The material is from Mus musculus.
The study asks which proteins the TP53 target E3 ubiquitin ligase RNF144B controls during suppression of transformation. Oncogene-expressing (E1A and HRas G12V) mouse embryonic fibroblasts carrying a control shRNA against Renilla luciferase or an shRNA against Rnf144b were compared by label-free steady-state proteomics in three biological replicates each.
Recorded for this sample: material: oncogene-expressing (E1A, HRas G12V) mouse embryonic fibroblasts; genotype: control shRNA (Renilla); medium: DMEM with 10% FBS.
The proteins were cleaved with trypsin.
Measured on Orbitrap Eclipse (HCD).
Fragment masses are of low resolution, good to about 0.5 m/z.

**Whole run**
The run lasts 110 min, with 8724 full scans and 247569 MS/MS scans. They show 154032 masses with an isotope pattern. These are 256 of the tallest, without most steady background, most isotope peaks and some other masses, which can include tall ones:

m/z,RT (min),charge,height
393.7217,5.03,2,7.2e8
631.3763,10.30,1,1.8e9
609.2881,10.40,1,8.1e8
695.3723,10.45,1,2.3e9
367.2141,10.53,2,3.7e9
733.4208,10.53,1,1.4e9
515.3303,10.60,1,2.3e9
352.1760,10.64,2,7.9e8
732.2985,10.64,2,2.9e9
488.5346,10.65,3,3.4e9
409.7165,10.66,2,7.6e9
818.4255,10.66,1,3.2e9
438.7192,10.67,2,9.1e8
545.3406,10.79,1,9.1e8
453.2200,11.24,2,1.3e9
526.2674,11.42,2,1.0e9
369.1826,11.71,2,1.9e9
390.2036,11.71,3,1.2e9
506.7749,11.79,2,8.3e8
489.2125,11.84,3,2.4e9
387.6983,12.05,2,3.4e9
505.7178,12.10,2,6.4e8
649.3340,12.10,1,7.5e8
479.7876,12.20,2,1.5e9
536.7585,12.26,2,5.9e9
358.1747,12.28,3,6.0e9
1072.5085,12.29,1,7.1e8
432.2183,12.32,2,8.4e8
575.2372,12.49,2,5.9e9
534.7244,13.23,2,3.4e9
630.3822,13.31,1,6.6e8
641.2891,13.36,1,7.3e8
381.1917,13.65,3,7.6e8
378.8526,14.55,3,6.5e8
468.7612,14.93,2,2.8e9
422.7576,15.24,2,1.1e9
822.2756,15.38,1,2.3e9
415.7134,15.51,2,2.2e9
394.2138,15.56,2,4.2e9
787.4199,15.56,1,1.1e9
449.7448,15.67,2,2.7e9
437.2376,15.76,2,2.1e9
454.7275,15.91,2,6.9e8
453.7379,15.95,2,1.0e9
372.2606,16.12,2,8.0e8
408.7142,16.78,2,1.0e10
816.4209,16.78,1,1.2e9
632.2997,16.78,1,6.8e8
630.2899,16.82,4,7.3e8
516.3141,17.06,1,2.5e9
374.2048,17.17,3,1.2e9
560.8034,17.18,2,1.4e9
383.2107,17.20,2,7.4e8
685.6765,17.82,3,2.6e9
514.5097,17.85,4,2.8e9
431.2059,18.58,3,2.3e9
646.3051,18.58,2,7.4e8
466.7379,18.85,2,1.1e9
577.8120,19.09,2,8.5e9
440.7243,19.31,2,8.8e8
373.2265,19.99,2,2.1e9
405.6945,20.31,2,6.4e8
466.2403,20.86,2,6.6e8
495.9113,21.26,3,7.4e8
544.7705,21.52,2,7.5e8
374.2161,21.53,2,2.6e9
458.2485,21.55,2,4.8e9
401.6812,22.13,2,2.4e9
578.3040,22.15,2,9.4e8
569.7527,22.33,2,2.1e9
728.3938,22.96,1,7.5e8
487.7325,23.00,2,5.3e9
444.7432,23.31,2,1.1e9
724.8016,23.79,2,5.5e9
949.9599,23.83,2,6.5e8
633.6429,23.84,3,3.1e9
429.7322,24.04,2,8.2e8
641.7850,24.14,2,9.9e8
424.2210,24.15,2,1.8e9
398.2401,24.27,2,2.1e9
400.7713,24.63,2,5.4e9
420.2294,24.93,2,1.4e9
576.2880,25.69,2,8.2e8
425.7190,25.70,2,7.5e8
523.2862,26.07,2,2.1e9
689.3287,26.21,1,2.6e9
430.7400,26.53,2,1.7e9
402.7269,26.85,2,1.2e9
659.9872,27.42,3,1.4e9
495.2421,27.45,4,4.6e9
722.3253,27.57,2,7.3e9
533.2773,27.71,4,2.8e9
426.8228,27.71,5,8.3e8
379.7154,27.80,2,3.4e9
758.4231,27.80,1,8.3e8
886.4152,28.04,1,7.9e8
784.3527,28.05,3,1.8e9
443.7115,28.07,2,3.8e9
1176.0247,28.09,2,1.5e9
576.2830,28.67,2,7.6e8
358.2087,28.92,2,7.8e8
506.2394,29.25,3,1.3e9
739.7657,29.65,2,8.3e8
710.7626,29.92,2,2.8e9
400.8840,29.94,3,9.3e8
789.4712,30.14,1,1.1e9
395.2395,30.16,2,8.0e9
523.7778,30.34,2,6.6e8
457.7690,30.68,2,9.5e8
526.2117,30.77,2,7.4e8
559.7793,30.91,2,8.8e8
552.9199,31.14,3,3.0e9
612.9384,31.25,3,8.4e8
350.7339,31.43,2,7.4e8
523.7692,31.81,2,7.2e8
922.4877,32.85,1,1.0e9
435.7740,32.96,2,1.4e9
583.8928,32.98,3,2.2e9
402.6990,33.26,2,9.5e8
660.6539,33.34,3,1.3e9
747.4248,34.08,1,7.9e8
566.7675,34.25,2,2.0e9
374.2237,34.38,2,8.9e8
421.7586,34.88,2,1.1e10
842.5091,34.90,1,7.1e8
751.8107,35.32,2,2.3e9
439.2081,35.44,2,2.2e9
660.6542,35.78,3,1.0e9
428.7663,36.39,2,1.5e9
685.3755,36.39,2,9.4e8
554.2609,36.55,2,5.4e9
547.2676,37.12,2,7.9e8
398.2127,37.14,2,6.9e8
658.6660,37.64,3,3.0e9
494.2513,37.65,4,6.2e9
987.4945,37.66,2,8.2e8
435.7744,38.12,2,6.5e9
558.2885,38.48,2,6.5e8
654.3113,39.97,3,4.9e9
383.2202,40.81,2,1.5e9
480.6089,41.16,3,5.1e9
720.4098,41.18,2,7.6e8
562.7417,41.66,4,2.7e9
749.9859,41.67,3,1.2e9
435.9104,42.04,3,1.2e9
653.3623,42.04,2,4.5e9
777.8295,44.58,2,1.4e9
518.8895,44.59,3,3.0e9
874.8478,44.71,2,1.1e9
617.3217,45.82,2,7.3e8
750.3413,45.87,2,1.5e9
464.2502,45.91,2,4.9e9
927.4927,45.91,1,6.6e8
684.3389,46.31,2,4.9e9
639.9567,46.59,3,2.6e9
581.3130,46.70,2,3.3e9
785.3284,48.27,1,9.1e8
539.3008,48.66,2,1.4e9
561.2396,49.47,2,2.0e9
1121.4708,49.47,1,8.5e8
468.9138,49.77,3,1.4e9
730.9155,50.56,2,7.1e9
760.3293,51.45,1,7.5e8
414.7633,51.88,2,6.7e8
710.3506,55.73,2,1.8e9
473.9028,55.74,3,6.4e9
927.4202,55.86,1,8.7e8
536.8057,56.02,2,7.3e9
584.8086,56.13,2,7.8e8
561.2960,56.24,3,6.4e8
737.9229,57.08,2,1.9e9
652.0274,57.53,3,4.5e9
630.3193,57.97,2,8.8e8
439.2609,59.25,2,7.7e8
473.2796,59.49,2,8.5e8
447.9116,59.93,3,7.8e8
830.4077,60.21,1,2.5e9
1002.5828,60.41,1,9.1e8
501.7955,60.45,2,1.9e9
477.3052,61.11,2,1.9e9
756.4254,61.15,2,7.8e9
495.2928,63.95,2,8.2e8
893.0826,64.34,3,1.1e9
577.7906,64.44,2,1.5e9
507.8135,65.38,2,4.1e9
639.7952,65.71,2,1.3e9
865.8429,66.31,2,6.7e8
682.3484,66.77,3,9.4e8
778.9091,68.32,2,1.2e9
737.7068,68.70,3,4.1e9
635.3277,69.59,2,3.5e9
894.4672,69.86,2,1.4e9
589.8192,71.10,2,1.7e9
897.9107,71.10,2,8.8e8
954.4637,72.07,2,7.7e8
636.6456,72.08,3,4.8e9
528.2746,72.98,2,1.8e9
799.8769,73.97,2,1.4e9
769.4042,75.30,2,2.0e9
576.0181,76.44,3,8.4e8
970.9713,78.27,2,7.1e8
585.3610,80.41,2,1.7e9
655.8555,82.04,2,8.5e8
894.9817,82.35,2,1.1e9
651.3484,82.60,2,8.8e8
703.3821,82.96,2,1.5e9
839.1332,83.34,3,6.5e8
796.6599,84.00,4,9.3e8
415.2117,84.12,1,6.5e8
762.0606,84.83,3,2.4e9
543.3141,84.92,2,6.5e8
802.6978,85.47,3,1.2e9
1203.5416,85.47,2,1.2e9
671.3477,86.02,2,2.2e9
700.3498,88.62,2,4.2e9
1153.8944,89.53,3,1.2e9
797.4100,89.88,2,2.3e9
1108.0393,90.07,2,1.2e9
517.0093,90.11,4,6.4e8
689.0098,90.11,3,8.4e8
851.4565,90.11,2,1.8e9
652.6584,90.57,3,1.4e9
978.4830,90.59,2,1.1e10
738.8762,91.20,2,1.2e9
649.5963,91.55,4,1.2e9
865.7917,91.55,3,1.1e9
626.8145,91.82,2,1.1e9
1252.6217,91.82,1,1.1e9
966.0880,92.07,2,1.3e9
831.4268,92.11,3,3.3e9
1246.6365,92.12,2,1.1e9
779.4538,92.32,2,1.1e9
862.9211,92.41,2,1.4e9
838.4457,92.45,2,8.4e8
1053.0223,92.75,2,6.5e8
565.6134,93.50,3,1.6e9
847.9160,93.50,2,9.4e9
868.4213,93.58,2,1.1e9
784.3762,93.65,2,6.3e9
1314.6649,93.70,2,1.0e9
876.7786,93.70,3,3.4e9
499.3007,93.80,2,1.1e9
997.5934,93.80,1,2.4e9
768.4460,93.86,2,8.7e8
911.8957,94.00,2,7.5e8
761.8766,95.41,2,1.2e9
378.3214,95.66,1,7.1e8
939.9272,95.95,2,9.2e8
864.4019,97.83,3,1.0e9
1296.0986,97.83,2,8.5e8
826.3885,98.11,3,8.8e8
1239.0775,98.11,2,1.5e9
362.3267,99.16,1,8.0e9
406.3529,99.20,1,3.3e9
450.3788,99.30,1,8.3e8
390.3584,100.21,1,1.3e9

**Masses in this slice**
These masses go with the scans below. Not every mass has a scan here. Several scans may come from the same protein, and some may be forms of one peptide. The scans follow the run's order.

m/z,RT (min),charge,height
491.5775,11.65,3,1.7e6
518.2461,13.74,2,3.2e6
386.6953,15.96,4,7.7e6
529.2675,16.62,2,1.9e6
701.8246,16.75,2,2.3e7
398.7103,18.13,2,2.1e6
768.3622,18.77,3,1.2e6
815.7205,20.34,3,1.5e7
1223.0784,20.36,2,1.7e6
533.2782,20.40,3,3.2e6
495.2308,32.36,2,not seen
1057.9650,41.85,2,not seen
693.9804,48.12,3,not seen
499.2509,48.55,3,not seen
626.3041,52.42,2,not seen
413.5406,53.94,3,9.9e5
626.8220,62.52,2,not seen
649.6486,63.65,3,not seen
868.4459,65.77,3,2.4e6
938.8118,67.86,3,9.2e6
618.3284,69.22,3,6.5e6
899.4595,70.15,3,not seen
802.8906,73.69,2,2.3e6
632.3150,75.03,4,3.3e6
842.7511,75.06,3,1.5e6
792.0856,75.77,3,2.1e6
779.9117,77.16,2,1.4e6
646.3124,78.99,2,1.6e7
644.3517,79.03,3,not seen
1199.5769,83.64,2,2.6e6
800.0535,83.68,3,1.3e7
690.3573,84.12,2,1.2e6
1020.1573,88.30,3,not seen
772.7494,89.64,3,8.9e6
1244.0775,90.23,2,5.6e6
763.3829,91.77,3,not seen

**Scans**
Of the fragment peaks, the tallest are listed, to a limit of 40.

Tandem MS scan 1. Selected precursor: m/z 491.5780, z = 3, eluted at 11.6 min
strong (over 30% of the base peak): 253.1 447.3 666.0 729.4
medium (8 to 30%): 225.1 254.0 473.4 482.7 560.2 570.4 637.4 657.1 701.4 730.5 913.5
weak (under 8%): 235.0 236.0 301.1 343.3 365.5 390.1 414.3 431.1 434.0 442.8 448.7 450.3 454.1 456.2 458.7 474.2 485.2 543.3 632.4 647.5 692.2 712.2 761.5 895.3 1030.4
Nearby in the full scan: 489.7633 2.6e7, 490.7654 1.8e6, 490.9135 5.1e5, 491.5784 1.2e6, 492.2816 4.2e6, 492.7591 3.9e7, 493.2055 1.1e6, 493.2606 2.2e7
Peptide call: AAGSRPGDGGSLGSGAR
Estimated confidence: secure, 99%
Source protein: Protein CDV3 (Cdv3, Q4VAA2)
Peak annotations:
447.3 y5
543.3 y6-NH3
560.2 y6
637.4 y14++
647.5 y7
657.1 y15-H2O++
666.0 y15++
701.4 y16++
761.5 y9
913.5 b11
1030.4 y12

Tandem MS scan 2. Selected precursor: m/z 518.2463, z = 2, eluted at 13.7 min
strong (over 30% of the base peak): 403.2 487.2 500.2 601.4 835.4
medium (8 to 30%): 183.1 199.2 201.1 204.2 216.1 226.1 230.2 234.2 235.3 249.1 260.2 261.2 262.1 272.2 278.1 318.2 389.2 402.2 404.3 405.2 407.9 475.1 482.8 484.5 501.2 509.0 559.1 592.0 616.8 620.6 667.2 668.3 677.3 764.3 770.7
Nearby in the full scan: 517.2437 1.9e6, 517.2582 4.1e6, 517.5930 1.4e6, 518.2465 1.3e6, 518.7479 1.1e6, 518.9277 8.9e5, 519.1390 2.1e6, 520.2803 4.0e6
Peptide call: EAAYNPQSR
Estimated confidence: secure, 99%
Source protein: Cullin-7 (Cul7, Q8VE73)
Peak annotations:
201.1 b2
262.1 y2
272.2 b3
487.2 y4
601.4 y5
764.3 y6
835.4 y7

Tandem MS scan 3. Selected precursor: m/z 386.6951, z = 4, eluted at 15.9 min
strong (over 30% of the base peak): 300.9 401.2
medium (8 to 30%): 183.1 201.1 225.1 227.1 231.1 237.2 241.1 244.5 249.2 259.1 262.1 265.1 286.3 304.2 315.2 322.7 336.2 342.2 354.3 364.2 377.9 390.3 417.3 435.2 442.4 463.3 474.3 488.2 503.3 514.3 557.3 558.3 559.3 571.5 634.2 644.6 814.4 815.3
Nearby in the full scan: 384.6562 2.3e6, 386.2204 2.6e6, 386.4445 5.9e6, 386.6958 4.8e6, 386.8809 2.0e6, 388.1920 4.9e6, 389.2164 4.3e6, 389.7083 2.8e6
Peptide call: SSEPLDVGSRNPER selected as M+1
Estimated confidence: uncertain, 50%
Competing matches: IYESHVGISSHEGK selected as M+1 (outside chance, 15%); something unlisted (outside chance, 35%)
More than one sequence is compatible with the scan.
Source protein: Synaptojanin-2 (Synj2, Q9D2G5), if the peptide is right
Peak annotations (best match):
201.1 y3++ or b4++
304.2 y2 or b3
401.2 y3 or b4
514.3 b5

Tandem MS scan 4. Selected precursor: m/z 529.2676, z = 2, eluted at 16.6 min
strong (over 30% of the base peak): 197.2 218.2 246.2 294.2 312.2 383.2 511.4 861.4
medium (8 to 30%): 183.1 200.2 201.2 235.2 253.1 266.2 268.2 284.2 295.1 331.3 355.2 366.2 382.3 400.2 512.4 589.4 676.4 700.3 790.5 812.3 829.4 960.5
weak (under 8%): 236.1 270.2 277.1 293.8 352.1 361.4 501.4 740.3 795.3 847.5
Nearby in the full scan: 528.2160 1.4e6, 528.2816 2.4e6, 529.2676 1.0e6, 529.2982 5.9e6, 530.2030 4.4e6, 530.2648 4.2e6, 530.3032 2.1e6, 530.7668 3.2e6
Peptide call: PVANSVEDAR
Estimated confidence: secure, 99%
Source protein: Raftlin (Rftn1, Q6A0D4)
Peak annotations:
197.2 b2
246.2 y2
268.2 b3
382.3 b4
589.4 y5
676.4 y6
790.5 y7
795.3 b8-NH3
812.3 b8
861.4 y8
960.5 y9

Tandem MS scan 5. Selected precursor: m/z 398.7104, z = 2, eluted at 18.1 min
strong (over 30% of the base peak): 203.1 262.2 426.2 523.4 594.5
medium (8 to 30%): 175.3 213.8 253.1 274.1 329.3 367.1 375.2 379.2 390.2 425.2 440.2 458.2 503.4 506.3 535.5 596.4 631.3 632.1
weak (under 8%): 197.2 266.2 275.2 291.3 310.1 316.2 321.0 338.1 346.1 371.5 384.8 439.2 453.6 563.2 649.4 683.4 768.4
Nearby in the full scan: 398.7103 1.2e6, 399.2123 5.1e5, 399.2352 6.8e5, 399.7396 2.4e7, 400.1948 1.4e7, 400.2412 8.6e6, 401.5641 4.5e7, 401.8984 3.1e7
Peptide call: AMAPPGPR
Estimated confidence: secure, 99%
Source protein: Dihydrolipoyllysine-residue acetyltransferase component of pyruvate dehydrogenase complex, mitochondrial (Dlat, Q8BMF4)
Peak annotations:
175.3 y1
203.1 b2
213.8 y4++
262.2 y5++
274.1 b3
329.3 y3
371.5 b4
426.2 y4
506.3 y5-NH3
523.4 y5
594.5 y6

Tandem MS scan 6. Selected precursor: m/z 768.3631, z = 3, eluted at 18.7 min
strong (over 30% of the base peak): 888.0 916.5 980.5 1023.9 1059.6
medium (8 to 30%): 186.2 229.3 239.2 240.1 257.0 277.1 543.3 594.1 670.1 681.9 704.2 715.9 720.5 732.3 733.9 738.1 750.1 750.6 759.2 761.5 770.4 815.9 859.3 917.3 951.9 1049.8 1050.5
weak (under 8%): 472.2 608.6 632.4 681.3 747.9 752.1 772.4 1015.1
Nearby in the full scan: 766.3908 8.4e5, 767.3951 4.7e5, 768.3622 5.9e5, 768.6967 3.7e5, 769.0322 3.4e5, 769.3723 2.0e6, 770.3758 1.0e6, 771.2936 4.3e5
Peptide call: NAASGAGGSSAAAGSRPGDGGSLGSGAR
Estimated confidence: probable, 90%
Source protein: Protein CDV3 (Cdv3, Q4VAA2)
Peak annotations:
186.2 b2
239.2 b3-H2O
240.1 b3-NH3
257.0 b3
472.2 b6
543.3 y6-NH3
594.1 y13++
704.2 y8
732.3 a10
761.5 y9
815.9 y19++
859.3 y20++ or y10-NH3
888.0 y21++
916.5 y22++
951.9 y23++
980.5 y24++
1015.1 y25-H2O++
1023.9 y25++
1050.5 y26-H2O++
1059.6 y26++

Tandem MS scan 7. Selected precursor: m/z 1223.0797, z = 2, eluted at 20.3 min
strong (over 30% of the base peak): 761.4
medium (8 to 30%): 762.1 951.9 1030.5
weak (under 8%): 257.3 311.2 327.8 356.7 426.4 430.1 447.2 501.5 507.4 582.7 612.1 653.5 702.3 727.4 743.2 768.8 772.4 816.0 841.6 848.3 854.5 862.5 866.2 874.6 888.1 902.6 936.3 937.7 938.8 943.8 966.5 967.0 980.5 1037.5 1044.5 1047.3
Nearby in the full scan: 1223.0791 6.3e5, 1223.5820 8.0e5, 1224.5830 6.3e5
Compared with scan 6, this peptide measures about 142.08 Da heavier. Recurring here: that scan's y9, y19++, y21++, y23++ and y24++.
Peptide call: AANAASGAGGSSAAAGSRPGDGGSLGSGAR
Estimated confidence: probable, 90%
Source protein: Protein CDV3 (Cdv3, Q4VAA2)
Peak annotations:
257.3 b3
311.2 b4-NH3
430.1 y5-NH3
447.2 y5
761.4 y9
772.4 y18++
816.0 y19++
888.1 y21++
951.9 y23++
980.5 y24++
1030.5 y12
1044.5 b14

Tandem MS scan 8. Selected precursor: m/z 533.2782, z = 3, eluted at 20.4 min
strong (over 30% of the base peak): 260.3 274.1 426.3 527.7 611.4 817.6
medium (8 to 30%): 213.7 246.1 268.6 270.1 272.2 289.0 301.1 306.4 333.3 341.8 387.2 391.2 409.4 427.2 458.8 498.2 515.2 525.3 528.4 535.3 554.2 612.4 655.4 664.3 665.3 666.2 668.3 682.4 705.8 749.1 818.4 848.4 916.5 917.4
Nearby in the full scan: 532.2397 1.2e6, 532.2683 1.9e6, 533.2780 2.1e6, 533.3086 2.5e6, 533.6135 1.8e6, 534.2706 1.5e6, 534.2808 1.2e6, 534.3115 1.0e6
Peptide call: TSFRPVEVAGQHGGR
Estimated confidence: secure, 99%
Source protein: Protein CASC3 (Casc3, Q8K3W3)
Peak annotations:
213.7 y4++
272.2 y3-NH3
306.4 y6++
341.8 y7++
391.2 y8++
409.4 b7++
426.3 y4
458.8 b8++
527.7 parent-H2O+++
554.2 y5 or y11++
611.4 y6
612.4 y6 M+1
655.4 b12++
682.4 y7
749.1 y14++
817.6 b7
916.5 b8
917.4 b8 M+1

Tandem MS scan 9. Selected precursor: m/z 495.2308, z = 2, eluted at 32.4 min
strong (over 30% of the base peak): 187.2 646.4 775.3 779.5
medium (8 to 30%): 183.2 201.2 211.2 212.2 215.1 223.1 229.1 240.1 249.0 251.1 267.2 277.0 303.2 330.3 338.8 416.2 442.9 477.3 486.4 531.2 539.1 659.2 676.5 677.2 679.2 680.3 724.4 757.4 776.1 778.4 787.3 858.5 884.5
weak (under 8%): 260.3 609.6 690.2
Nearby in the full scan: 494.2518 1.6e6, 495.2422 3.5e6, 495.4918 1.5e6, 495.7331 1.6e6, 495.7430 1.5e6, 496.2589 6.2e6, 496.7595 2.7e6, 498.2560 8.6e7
Peptide call: DVEDDLQR
Estimated confidence: secure, 99%
Source protein: N-alpha-acetyltransferase 35, NatC auxiliary subunit (Naa35, Q6PHQ8)
Peak annotations:
187.2 a2
215.1 b2
303.2 y2
416.2 y3
486.4 parent-H2O++
531.2 y4
646.4 y5
775.3 y6
787.3 a7

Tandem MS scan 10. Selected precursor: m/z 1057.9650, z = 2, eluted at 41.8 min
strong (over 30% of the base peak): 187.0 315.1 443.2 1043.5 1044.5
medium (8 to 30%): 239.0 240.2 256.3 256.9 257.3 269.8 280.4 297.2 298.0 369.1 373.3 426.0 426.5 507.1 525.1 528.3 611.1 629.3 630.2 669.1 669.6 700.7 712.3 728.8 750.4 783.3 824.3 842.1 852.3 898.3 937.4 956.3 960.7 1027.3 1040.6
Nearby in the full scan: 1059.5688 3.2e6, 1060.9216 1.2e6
Peptide call: SVQQGEVLGSSPYNSSC[Carbamidomethyl]C[Carbamidomethyl]R
Estimated confidence: secure, 99%
Source protein: Proline-, glutamic acid- and leucine-rich protein 1 (Pelp1, Q9DBD5)
Peak annotations:
187.0 b2
297.2 b3-H2O
315.1 b3
443.2 b4
629.3 b6
669.1 y5
783.3 y6
824.3 b8-NH3
1043.5 y8
1044.5 a11

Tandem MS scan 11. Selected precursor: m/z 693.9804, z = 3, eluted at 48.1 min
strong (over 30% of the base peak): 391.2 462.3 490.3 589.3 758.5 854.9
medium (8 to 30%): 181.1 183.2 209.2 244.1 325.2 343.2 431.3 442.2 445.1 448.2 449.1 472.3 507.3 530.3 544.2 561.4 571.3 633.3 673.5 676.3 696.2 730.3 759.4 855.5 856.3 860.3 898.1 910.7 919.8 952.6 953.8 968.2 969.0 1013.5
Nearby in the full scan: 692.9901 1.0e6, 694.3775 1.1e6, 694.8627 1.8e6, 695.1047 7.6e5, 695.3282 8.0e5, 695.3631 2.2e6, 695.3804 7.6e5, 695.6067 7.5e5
Peptide call: GGGSC[Carbamidomethyl]SGSVGGGGSGSLPSQ[Deamidated]RGGR selected as M+1
Estimated confidence: outside chance, 35%
Competing matches: GGGSC[Carbamidomethyl]SGSVGGGGSGSLPSQRGGR selected as M+2 (outside chance, 5%); something unlisted (uncertain, 60%)
A deamidated peptide is hard to tell from a heavier isotope of the unmodified one.
Source protein: Protein CASC3 (Casc3, Q8K3W3), if the peptide is right
Peak annotations (best match):
391.2 a5
445.1 y4
561.4 b15++
758.5 y7
759.4 y7 M+1

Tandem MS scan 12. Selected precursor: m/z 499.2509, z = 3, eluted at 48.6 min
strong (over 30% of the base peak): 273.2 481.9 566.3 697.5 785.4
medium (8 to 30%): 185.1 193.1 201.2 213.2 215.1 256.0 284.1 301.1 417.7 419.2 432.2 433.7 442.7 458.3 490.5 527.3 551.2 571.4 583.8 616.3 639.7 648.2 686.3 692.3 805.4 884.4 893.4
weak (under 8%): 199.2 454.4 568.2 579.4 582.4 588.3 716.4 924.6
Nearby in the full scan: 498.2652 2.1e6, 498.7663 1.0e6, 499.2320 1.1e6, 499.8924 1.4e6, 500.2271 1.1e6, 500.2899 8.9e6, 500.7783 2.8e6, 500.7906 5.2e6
Peptide call: AEELENELNHLGK
Estimated confidence: probable, 90%
Source protein: Girdin (Ccdc88a, Q5SNZ0)
Peak annotations:
201.2 b2
527.3 y9++
551.2 y5-NH3
568.2 y5
583.8 y10++
648.2 y11++
686.3 b6
924.6 y8

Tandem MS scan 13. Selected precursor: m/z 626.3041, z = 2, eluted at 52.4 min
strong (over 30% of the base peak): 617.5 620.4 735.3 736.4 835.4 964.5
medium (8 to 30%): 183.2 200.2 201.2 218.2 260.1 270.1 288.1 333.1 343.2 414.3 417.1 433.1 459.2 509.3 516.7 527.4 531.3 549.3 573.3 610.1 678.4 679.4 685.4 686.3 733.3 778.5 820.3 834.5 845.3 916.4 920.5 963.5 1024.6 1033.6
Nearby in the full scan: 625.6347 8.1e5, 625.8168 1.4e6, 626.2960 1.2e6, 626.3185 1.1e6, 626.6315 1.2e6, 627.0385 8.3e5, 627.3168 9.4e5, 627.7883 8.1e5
Peptide call: no peptide assigned

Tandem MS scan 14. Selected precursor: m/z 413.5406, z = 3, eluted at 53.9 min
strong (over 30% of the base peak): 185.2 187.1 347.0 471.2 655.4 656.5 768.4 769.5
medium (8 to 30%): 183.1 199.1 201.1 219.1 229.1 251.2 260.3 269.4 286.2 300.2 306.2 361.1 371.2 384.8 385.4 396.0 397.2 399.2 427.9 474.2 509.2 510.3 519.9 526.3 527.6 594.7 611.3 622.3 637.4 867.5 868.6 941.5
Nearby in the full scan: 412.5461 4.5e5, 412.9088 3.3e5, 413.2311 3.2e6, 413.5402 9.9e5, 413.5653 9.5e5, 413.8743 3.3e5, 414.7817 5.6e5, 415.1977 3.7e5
Peptide call: EAPSGWHLWR
Estimated confidence: secure, 99%
Source protein: E3 ubiquitin-protein ligase UBR2 (Ubr2, Q6WKZ8)
Peak annotations:
183.1 b2-H2O
201.1 b2
347.0 y8+++
361.1 y2
399.2 y5++
427.9 y6++
471.2 y7++
474.2 y3
519.9 y8++
611.3 y4
941.5 y7

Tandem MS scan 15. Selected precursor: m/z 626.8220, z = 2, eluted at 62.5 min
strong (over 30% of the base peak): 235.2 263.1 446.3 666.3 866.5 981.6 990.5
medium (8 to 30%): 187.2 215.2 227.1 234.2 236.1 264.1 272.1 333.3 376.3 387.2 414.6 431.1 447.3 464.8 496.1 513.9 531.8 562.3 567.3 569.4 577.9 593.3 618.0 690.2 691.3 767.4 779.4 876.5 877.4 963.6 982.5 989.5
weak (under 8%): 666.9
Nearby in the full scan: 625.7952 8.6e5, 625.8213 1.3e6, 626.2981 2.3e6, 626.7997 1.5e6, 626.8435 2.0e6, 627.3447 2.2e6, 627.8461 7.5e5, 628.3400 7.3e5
Peptide call: DSVALRHSN[Deamidated]PR
Estimated confidence: secure, 98%
Source protein: Raftlin (Rftn1, Q6A0D4)
Peak annotations:
272.1 y2
387.2 y3
569.4 y10++
593.3 y5-H2O
618.0 parent-H2O++
767.4 y6
779.4 b7
866.5 b8
963.6 b9-H2O
981.6 b9
982.5 b9 M+1

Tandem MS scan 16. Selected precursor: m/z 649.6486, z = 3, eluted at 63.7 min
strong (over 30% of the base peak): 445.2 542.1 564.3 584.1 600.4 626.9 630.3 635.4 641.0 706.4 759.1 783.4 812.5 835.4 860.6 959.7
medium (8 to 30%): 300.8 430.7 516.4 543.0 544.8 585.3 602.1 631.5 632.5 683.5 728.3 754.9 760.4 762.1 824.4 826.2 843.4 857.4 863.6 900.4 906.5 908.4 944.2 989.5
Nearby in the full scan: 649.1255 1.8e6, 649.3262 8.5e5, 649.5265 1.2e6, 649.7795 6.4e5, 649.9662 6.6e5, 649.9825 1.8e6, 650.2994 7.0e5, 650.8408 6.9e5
Peptide call: QANVSEVMGPVEAAPEYR
Estimated confidence: probable, 90%
Source protein: U4/U6 small nuclear ribonucleoprotein Prp31 (Prpf31, Q8CCF0)
Peak annotations:
516.4 y9++
544.8 y10++
564.3 y4
635.4 y5
683.5 b14-H2O++
706.4 y6
728.3 b7
835.4 y7

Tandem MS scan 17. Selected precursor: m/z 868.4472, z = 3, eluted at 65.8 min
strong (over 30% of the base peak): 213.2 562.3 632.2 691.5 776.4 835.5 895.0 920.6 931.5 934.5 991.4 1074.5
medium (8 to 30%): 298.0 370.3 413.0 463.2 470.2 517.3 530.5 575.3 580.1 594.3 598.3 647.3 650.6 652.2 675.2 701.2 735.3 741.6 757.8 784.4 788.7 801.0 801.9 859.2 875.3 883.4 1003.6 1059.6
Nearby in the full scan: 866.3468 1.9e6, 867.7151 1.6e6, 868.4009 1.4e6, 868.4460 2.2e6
Peptide call: STNFREPVQQLTQAQVEQMQLK
Estimated confidence: secure, 99%
Source protein: Spermidine synthase (Srm, Q64674)
Peak annotations:
370.3 y3-H2O
530.5 b9++
594.3 b10++
647.3 y5
652.2 y11++
735.3 b6
776.4 y6
801.0 b14++
875.3 y7
931.5 b8
1003.6 y8
1059.6 b9
1074.5 y9

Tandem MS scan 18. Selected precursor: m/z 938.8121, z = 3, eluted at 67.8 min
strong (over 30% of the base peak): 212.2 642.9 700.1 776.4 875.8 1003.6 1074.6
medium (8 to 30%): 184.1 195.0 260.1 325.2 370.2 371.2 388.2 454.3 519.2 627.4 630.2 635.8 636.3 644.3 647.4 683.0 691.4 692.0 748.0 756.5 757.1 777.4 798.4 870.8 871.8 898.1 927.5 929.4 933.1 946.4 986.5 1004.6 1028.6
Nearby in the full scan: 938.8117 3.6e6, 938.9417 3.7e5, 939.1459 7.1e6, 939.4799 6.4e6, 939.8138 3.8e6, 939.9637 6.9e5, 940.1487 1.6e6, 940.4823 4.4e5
Against scan 17, this peptide measures about 211.09 Da heavier. The peaks in common include that scan's y5, y6, y8 and y9. Shifted by that mass, divided by the ion's charge: scan 17's b6 to 946.4 (b8 here), b9++ to 635.8 (b11++ here), b10++ to 700.1 (b12++ here).
Peptide call: NPSTNFREPVQQLTQAQVEQMQLK
Estimated confidence: secure, 99%
Source protein: Spermidine synthase (Srm, Q64674)
Peak annotations:
184.1 a2
195.0 b2-NH3 or y3++
212.2 b2
260.1 y2 or y4++
370.2 y3-H2O
371.2 y3-NH3
388.2 y3
519.2 y4
635.8 b11++
644.3 b6-NH3
647.4 y5
700.1 b12++
756.5 b13++
776.4 y6
777.4 y6 M+1
798.4 b14-NH3++ or b14-H2O++
929.4 b8-NH3
933.1 parent-H2O+++
946.4 b8
986.5 y8-NH3
1003.6 y8
1004.6 y8 M+1
1074.6 y9

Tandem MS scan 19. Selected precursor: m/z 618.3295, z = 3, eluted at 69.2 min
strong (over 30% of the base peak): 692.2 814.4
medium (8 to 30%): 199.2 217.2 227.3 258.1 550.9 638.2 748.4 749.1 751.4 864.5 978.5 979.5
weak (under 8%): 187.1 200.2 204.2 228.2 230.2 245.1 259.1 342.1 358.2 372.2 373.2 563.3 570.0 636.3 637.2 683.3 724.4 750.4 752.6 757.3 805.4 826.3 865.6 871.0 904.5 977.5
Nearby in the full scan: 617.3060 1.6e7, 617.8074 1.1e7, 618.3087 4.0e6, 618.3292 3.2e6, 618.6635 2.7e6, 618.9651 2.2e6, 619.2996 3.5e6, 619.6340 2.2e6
Peptide call: IIMLPDEHVELSTVEK
Estimated confidence: probable, 90%
Source protein: Serpin B6 (Serpinb6, Q60854)
Peak annotations:
199.2 a2
227.3 b2
258.1 y2-H2O
563.3 y5
683.3 b6
692.2 y12++
748.4 y13++
805.4 y7
814.4 y14++
904.5 y8

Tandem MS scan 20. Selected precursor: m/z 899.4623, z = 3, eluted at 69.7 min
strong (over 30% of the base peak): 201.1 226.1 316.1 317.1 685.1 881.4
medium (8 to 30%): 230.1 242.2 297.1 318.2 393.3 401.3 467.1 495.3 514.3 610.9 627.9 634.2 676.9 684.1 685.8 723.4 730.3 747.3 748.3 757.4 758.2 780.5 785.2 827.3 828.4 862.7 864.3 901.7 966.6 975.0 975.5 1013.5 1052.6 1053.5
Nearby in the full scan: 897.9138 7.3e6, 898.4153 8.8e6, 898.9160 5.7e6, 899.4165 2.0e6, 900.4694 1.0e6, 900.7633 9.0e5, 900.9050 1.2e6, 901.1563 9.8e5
Peptide call: IQYTQIPQPLPSQSTGEGGAQPLER selected as M+1
Estimated confidence: probable, 90%
Source protein: Rho GTPase-activating protein 31 (Arhgap31, A6X8Z5)
Peak annotations:
242.2 b2
514.3 y4
634.2 b5
684.1 b12++
730.3 b6-NH3
747.3 b6
757.4 y15++
827.3 y8
862.7 y17++
975.0 y19++
1013.5 y10
1052.6 b9-NH3

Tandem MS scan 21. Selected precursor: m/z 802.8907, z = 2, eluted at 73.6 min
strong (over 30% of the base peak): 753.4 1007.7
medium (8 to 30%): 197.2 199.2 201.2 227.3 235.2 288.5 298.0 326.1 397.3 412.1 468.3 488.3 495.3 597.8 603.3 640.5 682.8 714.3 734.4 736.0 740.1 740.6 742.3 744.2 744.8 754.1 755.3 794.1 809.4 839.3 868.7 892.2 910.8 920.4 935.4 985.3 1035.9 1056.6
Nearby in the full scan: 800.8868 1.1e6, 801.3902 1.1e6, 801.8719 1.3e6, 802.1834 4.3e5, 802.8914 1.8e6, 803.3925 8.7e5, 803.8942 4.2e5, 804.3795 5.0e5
Peptide call: VPEANSSWMDTVIR
Estimated confidence: secure, 99%
Source protein: Dihydrolipoyllysine-residue acetyltransferase component of pyruvate dehydrogenase complex, mitochondrial (Dlat, Q8BMF4)
Peak annotations:
197.2 b2
326.1 b3
397.3 b4
488.3 y4
603.3 y5
640.5 y11++
734.4 y6
753.4 y13++
794.1 parent-H2O++
920.4 y7
1007.7 y8

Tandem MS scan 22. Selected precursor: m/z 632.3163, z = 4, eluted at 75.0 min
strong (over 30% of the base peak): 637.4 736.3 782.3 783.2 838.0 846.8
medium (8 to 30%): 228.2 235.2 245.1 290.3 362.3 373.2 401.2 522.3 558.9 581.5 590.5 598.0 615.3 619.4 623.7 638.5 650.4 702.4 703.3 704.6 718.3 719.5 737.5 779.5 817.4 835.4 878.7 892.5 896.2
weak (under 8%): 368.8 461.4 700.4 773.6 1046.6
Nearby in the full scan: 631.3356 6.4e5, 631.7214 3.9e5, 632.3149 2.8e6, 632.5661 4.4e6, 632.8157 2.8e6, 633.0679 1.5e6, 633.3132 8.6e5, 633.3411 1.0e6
Peptide call: HPSVESVVQC[Carbamidomethyl]EIDEDVIEVSKK
Estimated confidence: secure, 99%
Source protein: Spermidine synthase (Srm, Q64674)
Peak annotations:
235.2 b2
362.3 y3
368.8 b7++
461.4 y4
522.3 a5 or y13+++
581.5 y10++
590.5 y5
598.0 y15+++
637.4 b6
702.4 y12++
718.3 b7-H2O
719.5 b7-H2O M+1
736.3 b7
737.5 b7 M+1
773.6 y13-H2O++
782.3 y13++
817.4 b8-H2O
835.4 b8
846.8 y14++
896.2 y15++
1046.6 y9

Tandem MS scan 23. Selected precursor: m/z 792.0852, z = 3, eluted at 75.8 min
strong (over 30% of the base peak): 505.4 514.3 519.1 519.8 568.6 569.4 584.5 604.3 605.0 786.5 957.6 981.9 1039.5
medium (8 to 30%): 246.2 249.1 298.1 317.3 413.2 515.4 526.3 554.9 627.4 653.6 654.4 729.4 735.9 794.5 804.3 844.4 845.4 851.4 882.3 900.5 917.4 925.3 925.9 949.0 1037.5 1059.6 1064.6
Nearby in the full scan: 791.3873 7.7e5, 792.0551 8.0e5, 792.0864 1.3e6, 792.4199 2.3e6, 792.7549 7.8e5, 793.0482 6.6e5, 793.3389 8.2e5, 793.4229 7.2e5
Peptide call: PAEDLC[Carbamidomethyl]TLHVAPILDNQAVAVK
Estimated confidence: secure, 99%
Source protein: Podocalyxin (Podxl, Q9R0M4)
Peak annotations:
246.2 y2
298.1 b3
317.3 y3
413.2 b4
519.1 b9++
526.3 b5
584.5 y11++
604.3 b11++
729.4 y7
786.5 parent-H2O+++
794.5 y15++
844.4 y8
845.4 y8 M+1
882.3 b8-H2O
900.5 b8
925.3 y17++
957.6 y9
981.9 y18++
1037.5 b9
1039.5 y19++

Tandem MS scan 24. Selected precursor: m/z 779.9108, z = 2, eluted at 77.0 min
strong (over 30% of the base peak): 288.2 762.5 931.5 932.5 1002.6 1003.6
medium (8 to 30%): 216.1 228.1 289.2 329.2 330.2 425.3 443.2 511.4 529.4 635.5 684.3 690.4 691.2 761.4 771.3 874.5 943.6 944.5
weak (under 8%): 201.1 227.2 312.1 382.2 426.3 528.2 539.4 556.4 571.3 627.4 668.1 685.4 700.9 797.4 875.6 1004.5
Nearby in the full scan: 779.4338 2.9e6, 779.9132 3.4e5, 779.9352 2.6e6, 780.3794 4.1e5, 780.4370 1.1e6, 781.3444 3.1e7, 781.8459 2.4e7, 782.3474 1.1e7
Peptide call: GTMPEVC[Carbamidomethyl]VLVVTPR selected as M+1
Estimated confidence: outside chance, 30%
Competing matches: something unlisted (favoured, 70%)
Source protein: Cullin-7 (Cul7, Q8VE73), if the peptide is right
Peak annotations:
571.3 y5
684.3 y6
771.3 parent-NH3++
874.5 b8
943.6 y8

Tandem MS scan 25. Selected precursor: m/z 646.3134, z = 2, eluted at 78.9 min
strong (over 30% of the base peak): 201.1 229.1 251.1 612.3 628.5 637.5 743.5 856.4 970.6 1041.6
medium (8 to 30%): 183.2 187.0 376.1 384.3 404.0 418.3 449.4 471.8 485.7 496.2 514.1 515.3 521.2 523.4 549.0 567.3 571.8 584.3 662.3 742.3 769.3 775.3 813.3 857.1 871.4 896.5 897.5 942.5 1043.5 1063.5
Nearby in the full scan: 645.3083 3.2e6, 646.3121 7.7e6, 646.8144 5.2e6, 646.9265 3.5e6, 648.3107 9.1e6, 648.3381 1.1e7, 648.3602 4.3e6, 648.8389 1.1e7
Peptide call: VEFVHMLNATM
Estimated confidence: secure, 99%
Source protein: Serine--tRNA ligase, cytoplasmic (Sars1, P26638)
Peak annotations:
201.1 a2
229.1 b2
251.1 y2
376.1 b3
485.7 b8++
523.4 y9-H2O++
571.8 b10++
584.3 a5
612.3 b5
637.5 parent-H2O++
662.3 y6-H2O
743.5 b6
856.4 b7
942.5 a8
970.6 b8
1041.6 b9
1063.5 y9

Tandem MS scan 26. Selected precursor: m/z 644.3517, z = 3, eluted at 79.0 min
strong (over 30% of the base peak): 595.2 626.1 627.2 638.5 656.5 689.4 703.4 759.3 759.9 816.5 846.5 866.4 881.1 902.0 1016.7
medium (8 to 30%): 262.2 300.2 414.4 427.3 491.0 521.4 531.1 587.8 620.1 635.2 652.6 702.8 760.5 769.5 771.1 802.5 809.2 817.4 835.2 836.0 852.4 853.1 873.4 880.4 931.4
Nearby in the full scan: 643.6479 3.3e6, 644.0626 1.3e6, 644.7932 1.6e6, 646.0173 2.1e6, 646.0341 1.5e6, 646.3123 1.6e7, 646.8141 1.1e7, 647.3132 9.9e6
Peptide call: KADIDLLTEEIGKLEDK selected as M+1
Estimated confidence: secure, 99%
Source protein: Sorting nexin-7 (Snx7, Q9CY18)
Peak annotations:
262.2 y2
531.1 y9++
656.5 b6
689.4 y6
769.5 b7
802.5 y7
835.2 b15++
866.4 y15++
902.0 y16++
931.4 y8

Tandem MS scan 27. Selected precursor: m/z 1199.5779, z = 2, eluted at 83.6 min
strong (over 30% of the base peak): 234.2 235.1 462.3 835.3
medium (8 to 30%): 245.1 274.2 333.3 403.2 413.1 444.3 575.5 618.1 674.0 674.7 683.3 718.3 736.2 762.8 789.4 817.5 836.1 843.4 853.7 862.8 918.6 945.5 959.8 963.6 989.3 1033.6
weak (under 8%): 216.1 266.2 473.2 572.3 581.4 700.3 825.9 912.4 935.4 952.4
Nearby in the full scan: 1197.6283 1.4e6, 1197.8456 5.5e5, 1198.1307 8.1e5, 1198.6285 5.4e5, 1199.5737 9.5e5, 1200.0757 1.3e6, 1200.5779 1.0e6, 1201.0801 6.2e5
Relative to scan 22, the neutral mass is about 128.09 Da lighter. Recurring here: that scan's b2, b7 and b8. Moved by the same mass: that scan's y3 to 234.2 (y2 here), y4 to 333.3 (y3 here), y5 to 462.3 (y4 here), y9 to 918.6 (y8 here).
Peptide call: HPSVESVVQC[Carbamidomethyl]EIDEDVIEVSK
Estimated confidence: secure, 99%
Source protein: Spermidine synthase (Srm, Q64674)
Peak annotations:
216.1 y2-H2O
234.2 y2
235.1 b2
333.3 y3
403.2 b4-H2O
444.3 y4-H2O
462.3 y4
575.5 y5
718.3 b7-H2O or y12++
736.2 b7
789.4 y7
817.5 b8-H2O
835.3 b8
912.4 b16++
918.6 y8
935.4 a9
945.5 b9-H2O
963.6 b9
1033.6 y9

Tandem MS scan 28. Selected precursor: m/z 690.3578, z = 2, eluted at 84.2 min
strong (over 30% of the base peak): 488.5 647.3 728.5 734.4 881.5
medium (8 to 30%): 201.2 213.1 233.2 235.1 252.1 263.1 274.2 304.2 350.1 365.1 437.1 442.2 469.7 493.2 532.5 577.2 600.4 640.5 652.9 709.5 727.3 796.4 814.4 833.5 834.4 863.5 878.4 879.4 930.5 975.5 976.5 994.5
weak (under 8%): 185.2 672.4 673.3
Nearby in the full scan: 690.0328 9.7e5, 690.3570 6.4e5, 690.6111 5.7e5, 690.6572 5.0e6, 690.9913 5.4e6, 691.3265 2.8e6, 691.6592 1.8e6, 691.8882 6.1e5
Peptide call: [Gln->pyro-Glu]-QSWGPLGAPTQVR
Estimated confidence: probable, 90%
Source protein: Coiled-coil domain-containing protein 22 (Ccdc22, Q9JIG7)
Peak annotations:
274.2 y2
365.1 y7++
442.2 b4
600.4 y5
709.5 b7
728.5 y7

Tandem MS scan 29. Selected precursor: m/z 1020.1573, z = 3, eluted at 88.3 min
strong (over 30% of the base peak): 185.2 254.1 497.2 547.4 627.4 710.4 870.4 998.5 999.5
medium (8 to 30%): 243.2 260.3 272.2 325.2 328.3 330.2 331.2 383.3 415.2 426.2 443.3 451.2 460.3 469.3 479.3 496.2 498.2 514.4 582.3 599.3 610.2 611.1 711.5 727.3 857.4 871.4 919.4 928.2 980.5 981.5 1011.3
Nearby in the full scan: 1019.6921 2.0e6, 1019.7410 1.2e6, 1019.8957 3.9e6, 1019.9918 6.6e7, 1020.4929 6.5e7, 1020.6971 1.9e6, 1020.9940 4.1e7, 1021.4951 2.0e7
Peptide call: EAAVGAPDGVDQGGVGPLEDETPMDAYLRK selected as M+1
Estimated confidence: outside chance, 30%
Competing matches: RSRC[Carbamidomethyl]FGFVTYTTVEEVDAAM[Oxidation]NARPHK (outside chance, 5%); something unlisted (favoured, 65%)
More than one sequence is compatible with the scan.
Source protein: OTU domain-containing protein 4 (Otud4, B2RRE7), if the peptide is right
Peak annotations (best match):
254.1 b3-H2O
272.2 b3
383.3 y6++
497.2 y8++

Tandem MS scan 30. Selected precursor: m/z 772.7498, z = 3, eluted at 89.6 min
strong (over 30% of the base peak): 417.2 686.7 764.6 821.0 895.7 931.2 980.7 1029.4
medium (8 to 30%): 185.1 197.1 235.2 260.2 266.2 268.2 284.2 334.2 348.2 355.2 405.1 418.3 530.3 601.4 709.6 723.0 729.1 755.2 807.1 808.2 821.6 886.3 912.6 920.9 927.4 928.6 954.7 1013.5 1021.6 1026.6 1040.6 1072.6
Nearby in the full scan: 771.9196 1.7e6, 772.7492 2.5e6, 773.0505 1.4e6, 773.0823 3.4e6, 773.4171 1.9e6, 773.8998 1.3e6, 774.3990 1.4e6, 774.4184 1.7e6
Peptide call: TASPVAPVHPPIQWAPHLPGLM
Estimated confidence: secure, 99%
Source protein: Proline-, glutamic acid- and leucine-rich protein 1 (Pelp1, Q9DBD5)
Peak annotations:
260.2 b3
334.2 y6++
417.2 y4
418.3 y4 M+1
530.3 y5
686.7 y19+++
729.1 y13++
764.6 y7
895.7 y16++
931.2 y17++
980.7 y18++
1021.6 y9
1029.4 y19++
1072.6 y20++

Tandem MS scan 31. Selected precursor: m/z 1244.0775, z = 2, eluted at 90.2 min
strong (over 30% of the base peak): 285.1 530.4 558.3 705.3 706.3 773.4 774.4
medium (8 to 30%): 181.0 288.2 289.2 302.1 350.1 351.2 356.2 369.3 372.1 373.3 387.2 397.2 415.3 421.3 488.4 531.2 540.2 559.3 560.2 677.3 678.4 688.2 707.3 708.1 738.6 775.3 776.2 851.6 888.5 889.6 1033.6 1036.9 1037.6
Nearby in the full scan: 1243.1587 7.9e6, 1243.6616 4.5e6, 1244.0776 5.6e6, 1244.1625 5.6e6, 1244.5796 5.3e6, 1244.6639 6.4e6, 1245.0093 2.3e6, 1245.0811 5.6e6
Peptide call: EDGILC[Carbamidomethyl]C[Carbamidomethyl]QGEC[Carbamidomethyl]QWLHLDLIK
Estimated confidence: probable, 90%
Source protein: Spermidine synthase (Srm, Q64674)
Peak annotations:
302.1 b3
356.2 y3-NH3
387.2 a4
397.2 b4-H2O
415.3 b4
488.4 y4
688.2 b6
738.6 y6
851.6 y7
1033.6 b9

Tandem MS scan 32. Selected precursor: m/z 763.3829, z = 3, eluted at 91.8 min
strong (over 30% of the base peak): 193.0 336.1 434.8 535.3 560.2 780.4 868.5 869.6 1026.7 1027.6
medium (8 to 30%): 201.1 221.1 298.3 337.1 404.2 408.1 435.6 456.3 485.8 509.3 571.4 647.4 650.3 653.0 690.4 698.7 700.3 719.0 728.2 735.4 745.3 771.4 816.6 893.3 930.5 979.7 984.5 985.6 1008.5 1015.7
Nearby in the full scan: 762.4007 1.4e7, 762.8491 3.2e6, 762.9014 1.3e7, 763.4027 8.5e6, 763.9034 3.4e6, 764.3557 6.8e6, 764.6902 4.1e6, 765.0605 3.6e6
Peptide call: EALAAPM[Oxidation]QSGPGSFTVGSPAQLR
Estimated confidence: outside chance, 35%
Competing matches: something unlisted (favoured, 65%)
Source protein: Serine/threonine-protein kinase WNK2 (Wnk2, Q3UH66), if the peptide is right
Peak annotations:
201.1 b2
336.1 y6++
456.3 b5
535.3 b11++
700.3 b7
728.2 y7
868.5 y17++

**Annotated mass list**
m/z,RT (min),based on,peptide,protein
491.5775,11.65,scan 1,AAGSRPGDGGSLGSGAR,Cdv3
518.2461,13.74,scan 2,EAAYNPQSR,Cul7
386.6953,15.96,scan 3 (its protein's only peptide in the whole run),SSEPLDVGSRNPER selected as M+1 (uncertain),"Synj2, if the peptide is right (rests on one peptide)"
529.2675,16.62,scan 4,PVANSVEDAR,Rftn1
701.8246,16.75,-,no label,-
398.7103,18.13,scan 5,AMAPPGPR,Dlat
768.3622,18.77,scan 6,NAASGAGGSSAAAGSRPGDGGSLGSGAR,Cdv3
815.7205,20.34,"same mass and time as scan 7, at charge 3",AANAASGAGGSSAAAGSRPGDGGSLGSGAR,Cdv3
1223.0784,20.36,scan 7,AANAASGAGGSSAAAGSRPGDGGSLGSGAR,Cdv3
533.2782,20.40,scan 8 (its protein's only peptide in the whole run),TSFRPVEVAGQHGGR,Casc3 (rests on one peptide)
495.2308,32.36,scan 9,DVEDDLQR,Naa35
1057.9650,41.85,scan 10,SVQQGEVLGSSPYNSSC[Carbamidomethyl]C[Carbamidomethyl]R,Pelp1
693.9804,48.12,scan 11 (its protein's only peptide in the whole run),GGGSC[Carbamidomethyl]SGSVGGGGSGSLPSQ[Deamidated]RGGR selected as M+1 (only a guess),"Casc3, if the peptide is right (rests on one peptide)"
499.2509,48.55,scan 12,AEELENELNHLGK,Ccdc88a
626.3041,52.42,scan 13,no label,-
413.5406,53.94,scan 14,EAPSGWHLWR,Ubr2
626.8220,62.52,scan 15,DSVALRHSN[Deamidated]PR,Rftn1
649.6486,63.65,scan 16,QANVSEVMGPVEAAPEYR,Prpf31
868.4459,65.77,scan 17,STNFREPVQQLTQAQVEQMQLK,Srm
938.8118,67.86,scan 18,NPSTNFREPVQQLTQAQVEQMQLK,Srm
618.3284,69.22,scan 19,IIMLPDEHVELSTVEK,Serpinb6
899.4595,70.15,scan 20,IQYTQIPQPLPSQSTGEGGAQPLER selected as M+1,Arhgap31
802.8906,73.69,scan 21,VPEANSSWMDTVIR,Dlat
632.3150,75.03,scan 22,HPSVESVVQC[Carbamidomethyl]EIDEDVIEVSKK,Srm
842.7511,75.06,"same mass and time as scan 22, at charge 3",HPSVESVVQC[Carbamidomethyl]EIDEDVIEVSKK,Srm
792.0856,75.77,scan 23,PAEDLC[Carbamidomethyl]TLHVAPILDNQAVAVK,Podxl
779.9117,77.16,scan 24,GTMPEVC[Carbamidomethyl]VLVVTPR selected as M+1 (only a guess),"Cul7, if the peptide is right"
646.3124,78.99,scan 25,VEFVHMLNATM,Sars1
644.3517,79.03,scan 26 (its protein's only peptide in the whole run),KADIDLLTEEIGKLEDK selected as M+1,Snx7 (rests on one peptide)
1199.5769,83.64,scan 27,HPSVESVVQC[Carbamidomethyl]EIDEDVIEVSK,Srm
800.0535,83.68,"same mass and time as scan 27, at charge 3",HPSVESVVQC[Carbamidomethyl]EIDEDVIEVSK,Srm
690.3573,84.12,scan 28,[Gln->pyro-Glu]-QSWGPLGAPTQVR,Ccdc22
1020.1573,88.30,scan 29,EAAVGAPDGVDQGGVGPLEDETPMDAYLRK selected as M+1 (only a guess),"Otud4, if the peptide is right"
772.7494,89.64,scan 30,TASPVAPVHPPIQWAPHLPGLM,Pelp1
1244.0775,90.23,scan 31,EDGILC[Carbamidomethyl]C[Carbamidomethyl]QGEC[Carbamidomethyl]QWLHLDLIK,Srm
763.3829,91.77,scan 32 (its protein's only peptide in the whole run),EALAAPM[Oxidation]QSGPGSFTVGSPAQLR (only a guess),"Wnk2, if the peptide is right (rests on one peptide)"

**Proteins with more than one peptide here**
- Scans 1, 6 and 7: 3 peptides of Protein CDV3 (Cdv3, Q4VAA2). These scans cover residues 28-57 of its 281 residues.
- Scans 4 and 15: 2 peptides of Raftlin (Rftn1, Q6A0D4). These scans cover residues 179-188 and 529-539 of its 554 residues.
- Scans 5 and 21: 2 peptides of Dihydrolipoyllysine-residue acetyltransferase component of pyruvate dehydrogenase complex, mitochondrial (Dlat, Q8BMF4). These scans cover residues 399-406 and 486-499 of its 642 residues.
- Scans 10 and 30: 2 peptides of Proline-, glutamic acid- and leucine-rich protein 1 (Pelp1, Q9DBD5). These scans cover residues 49-70 and 559-577 of its 1123 residues.
- Scans 17, 18, 22, 27 and 31: 5 peptides of Spermidine synthase (Srm, Q64674). These scans cover residues 114-135, 199-218 and 254-277 of its 302 residues.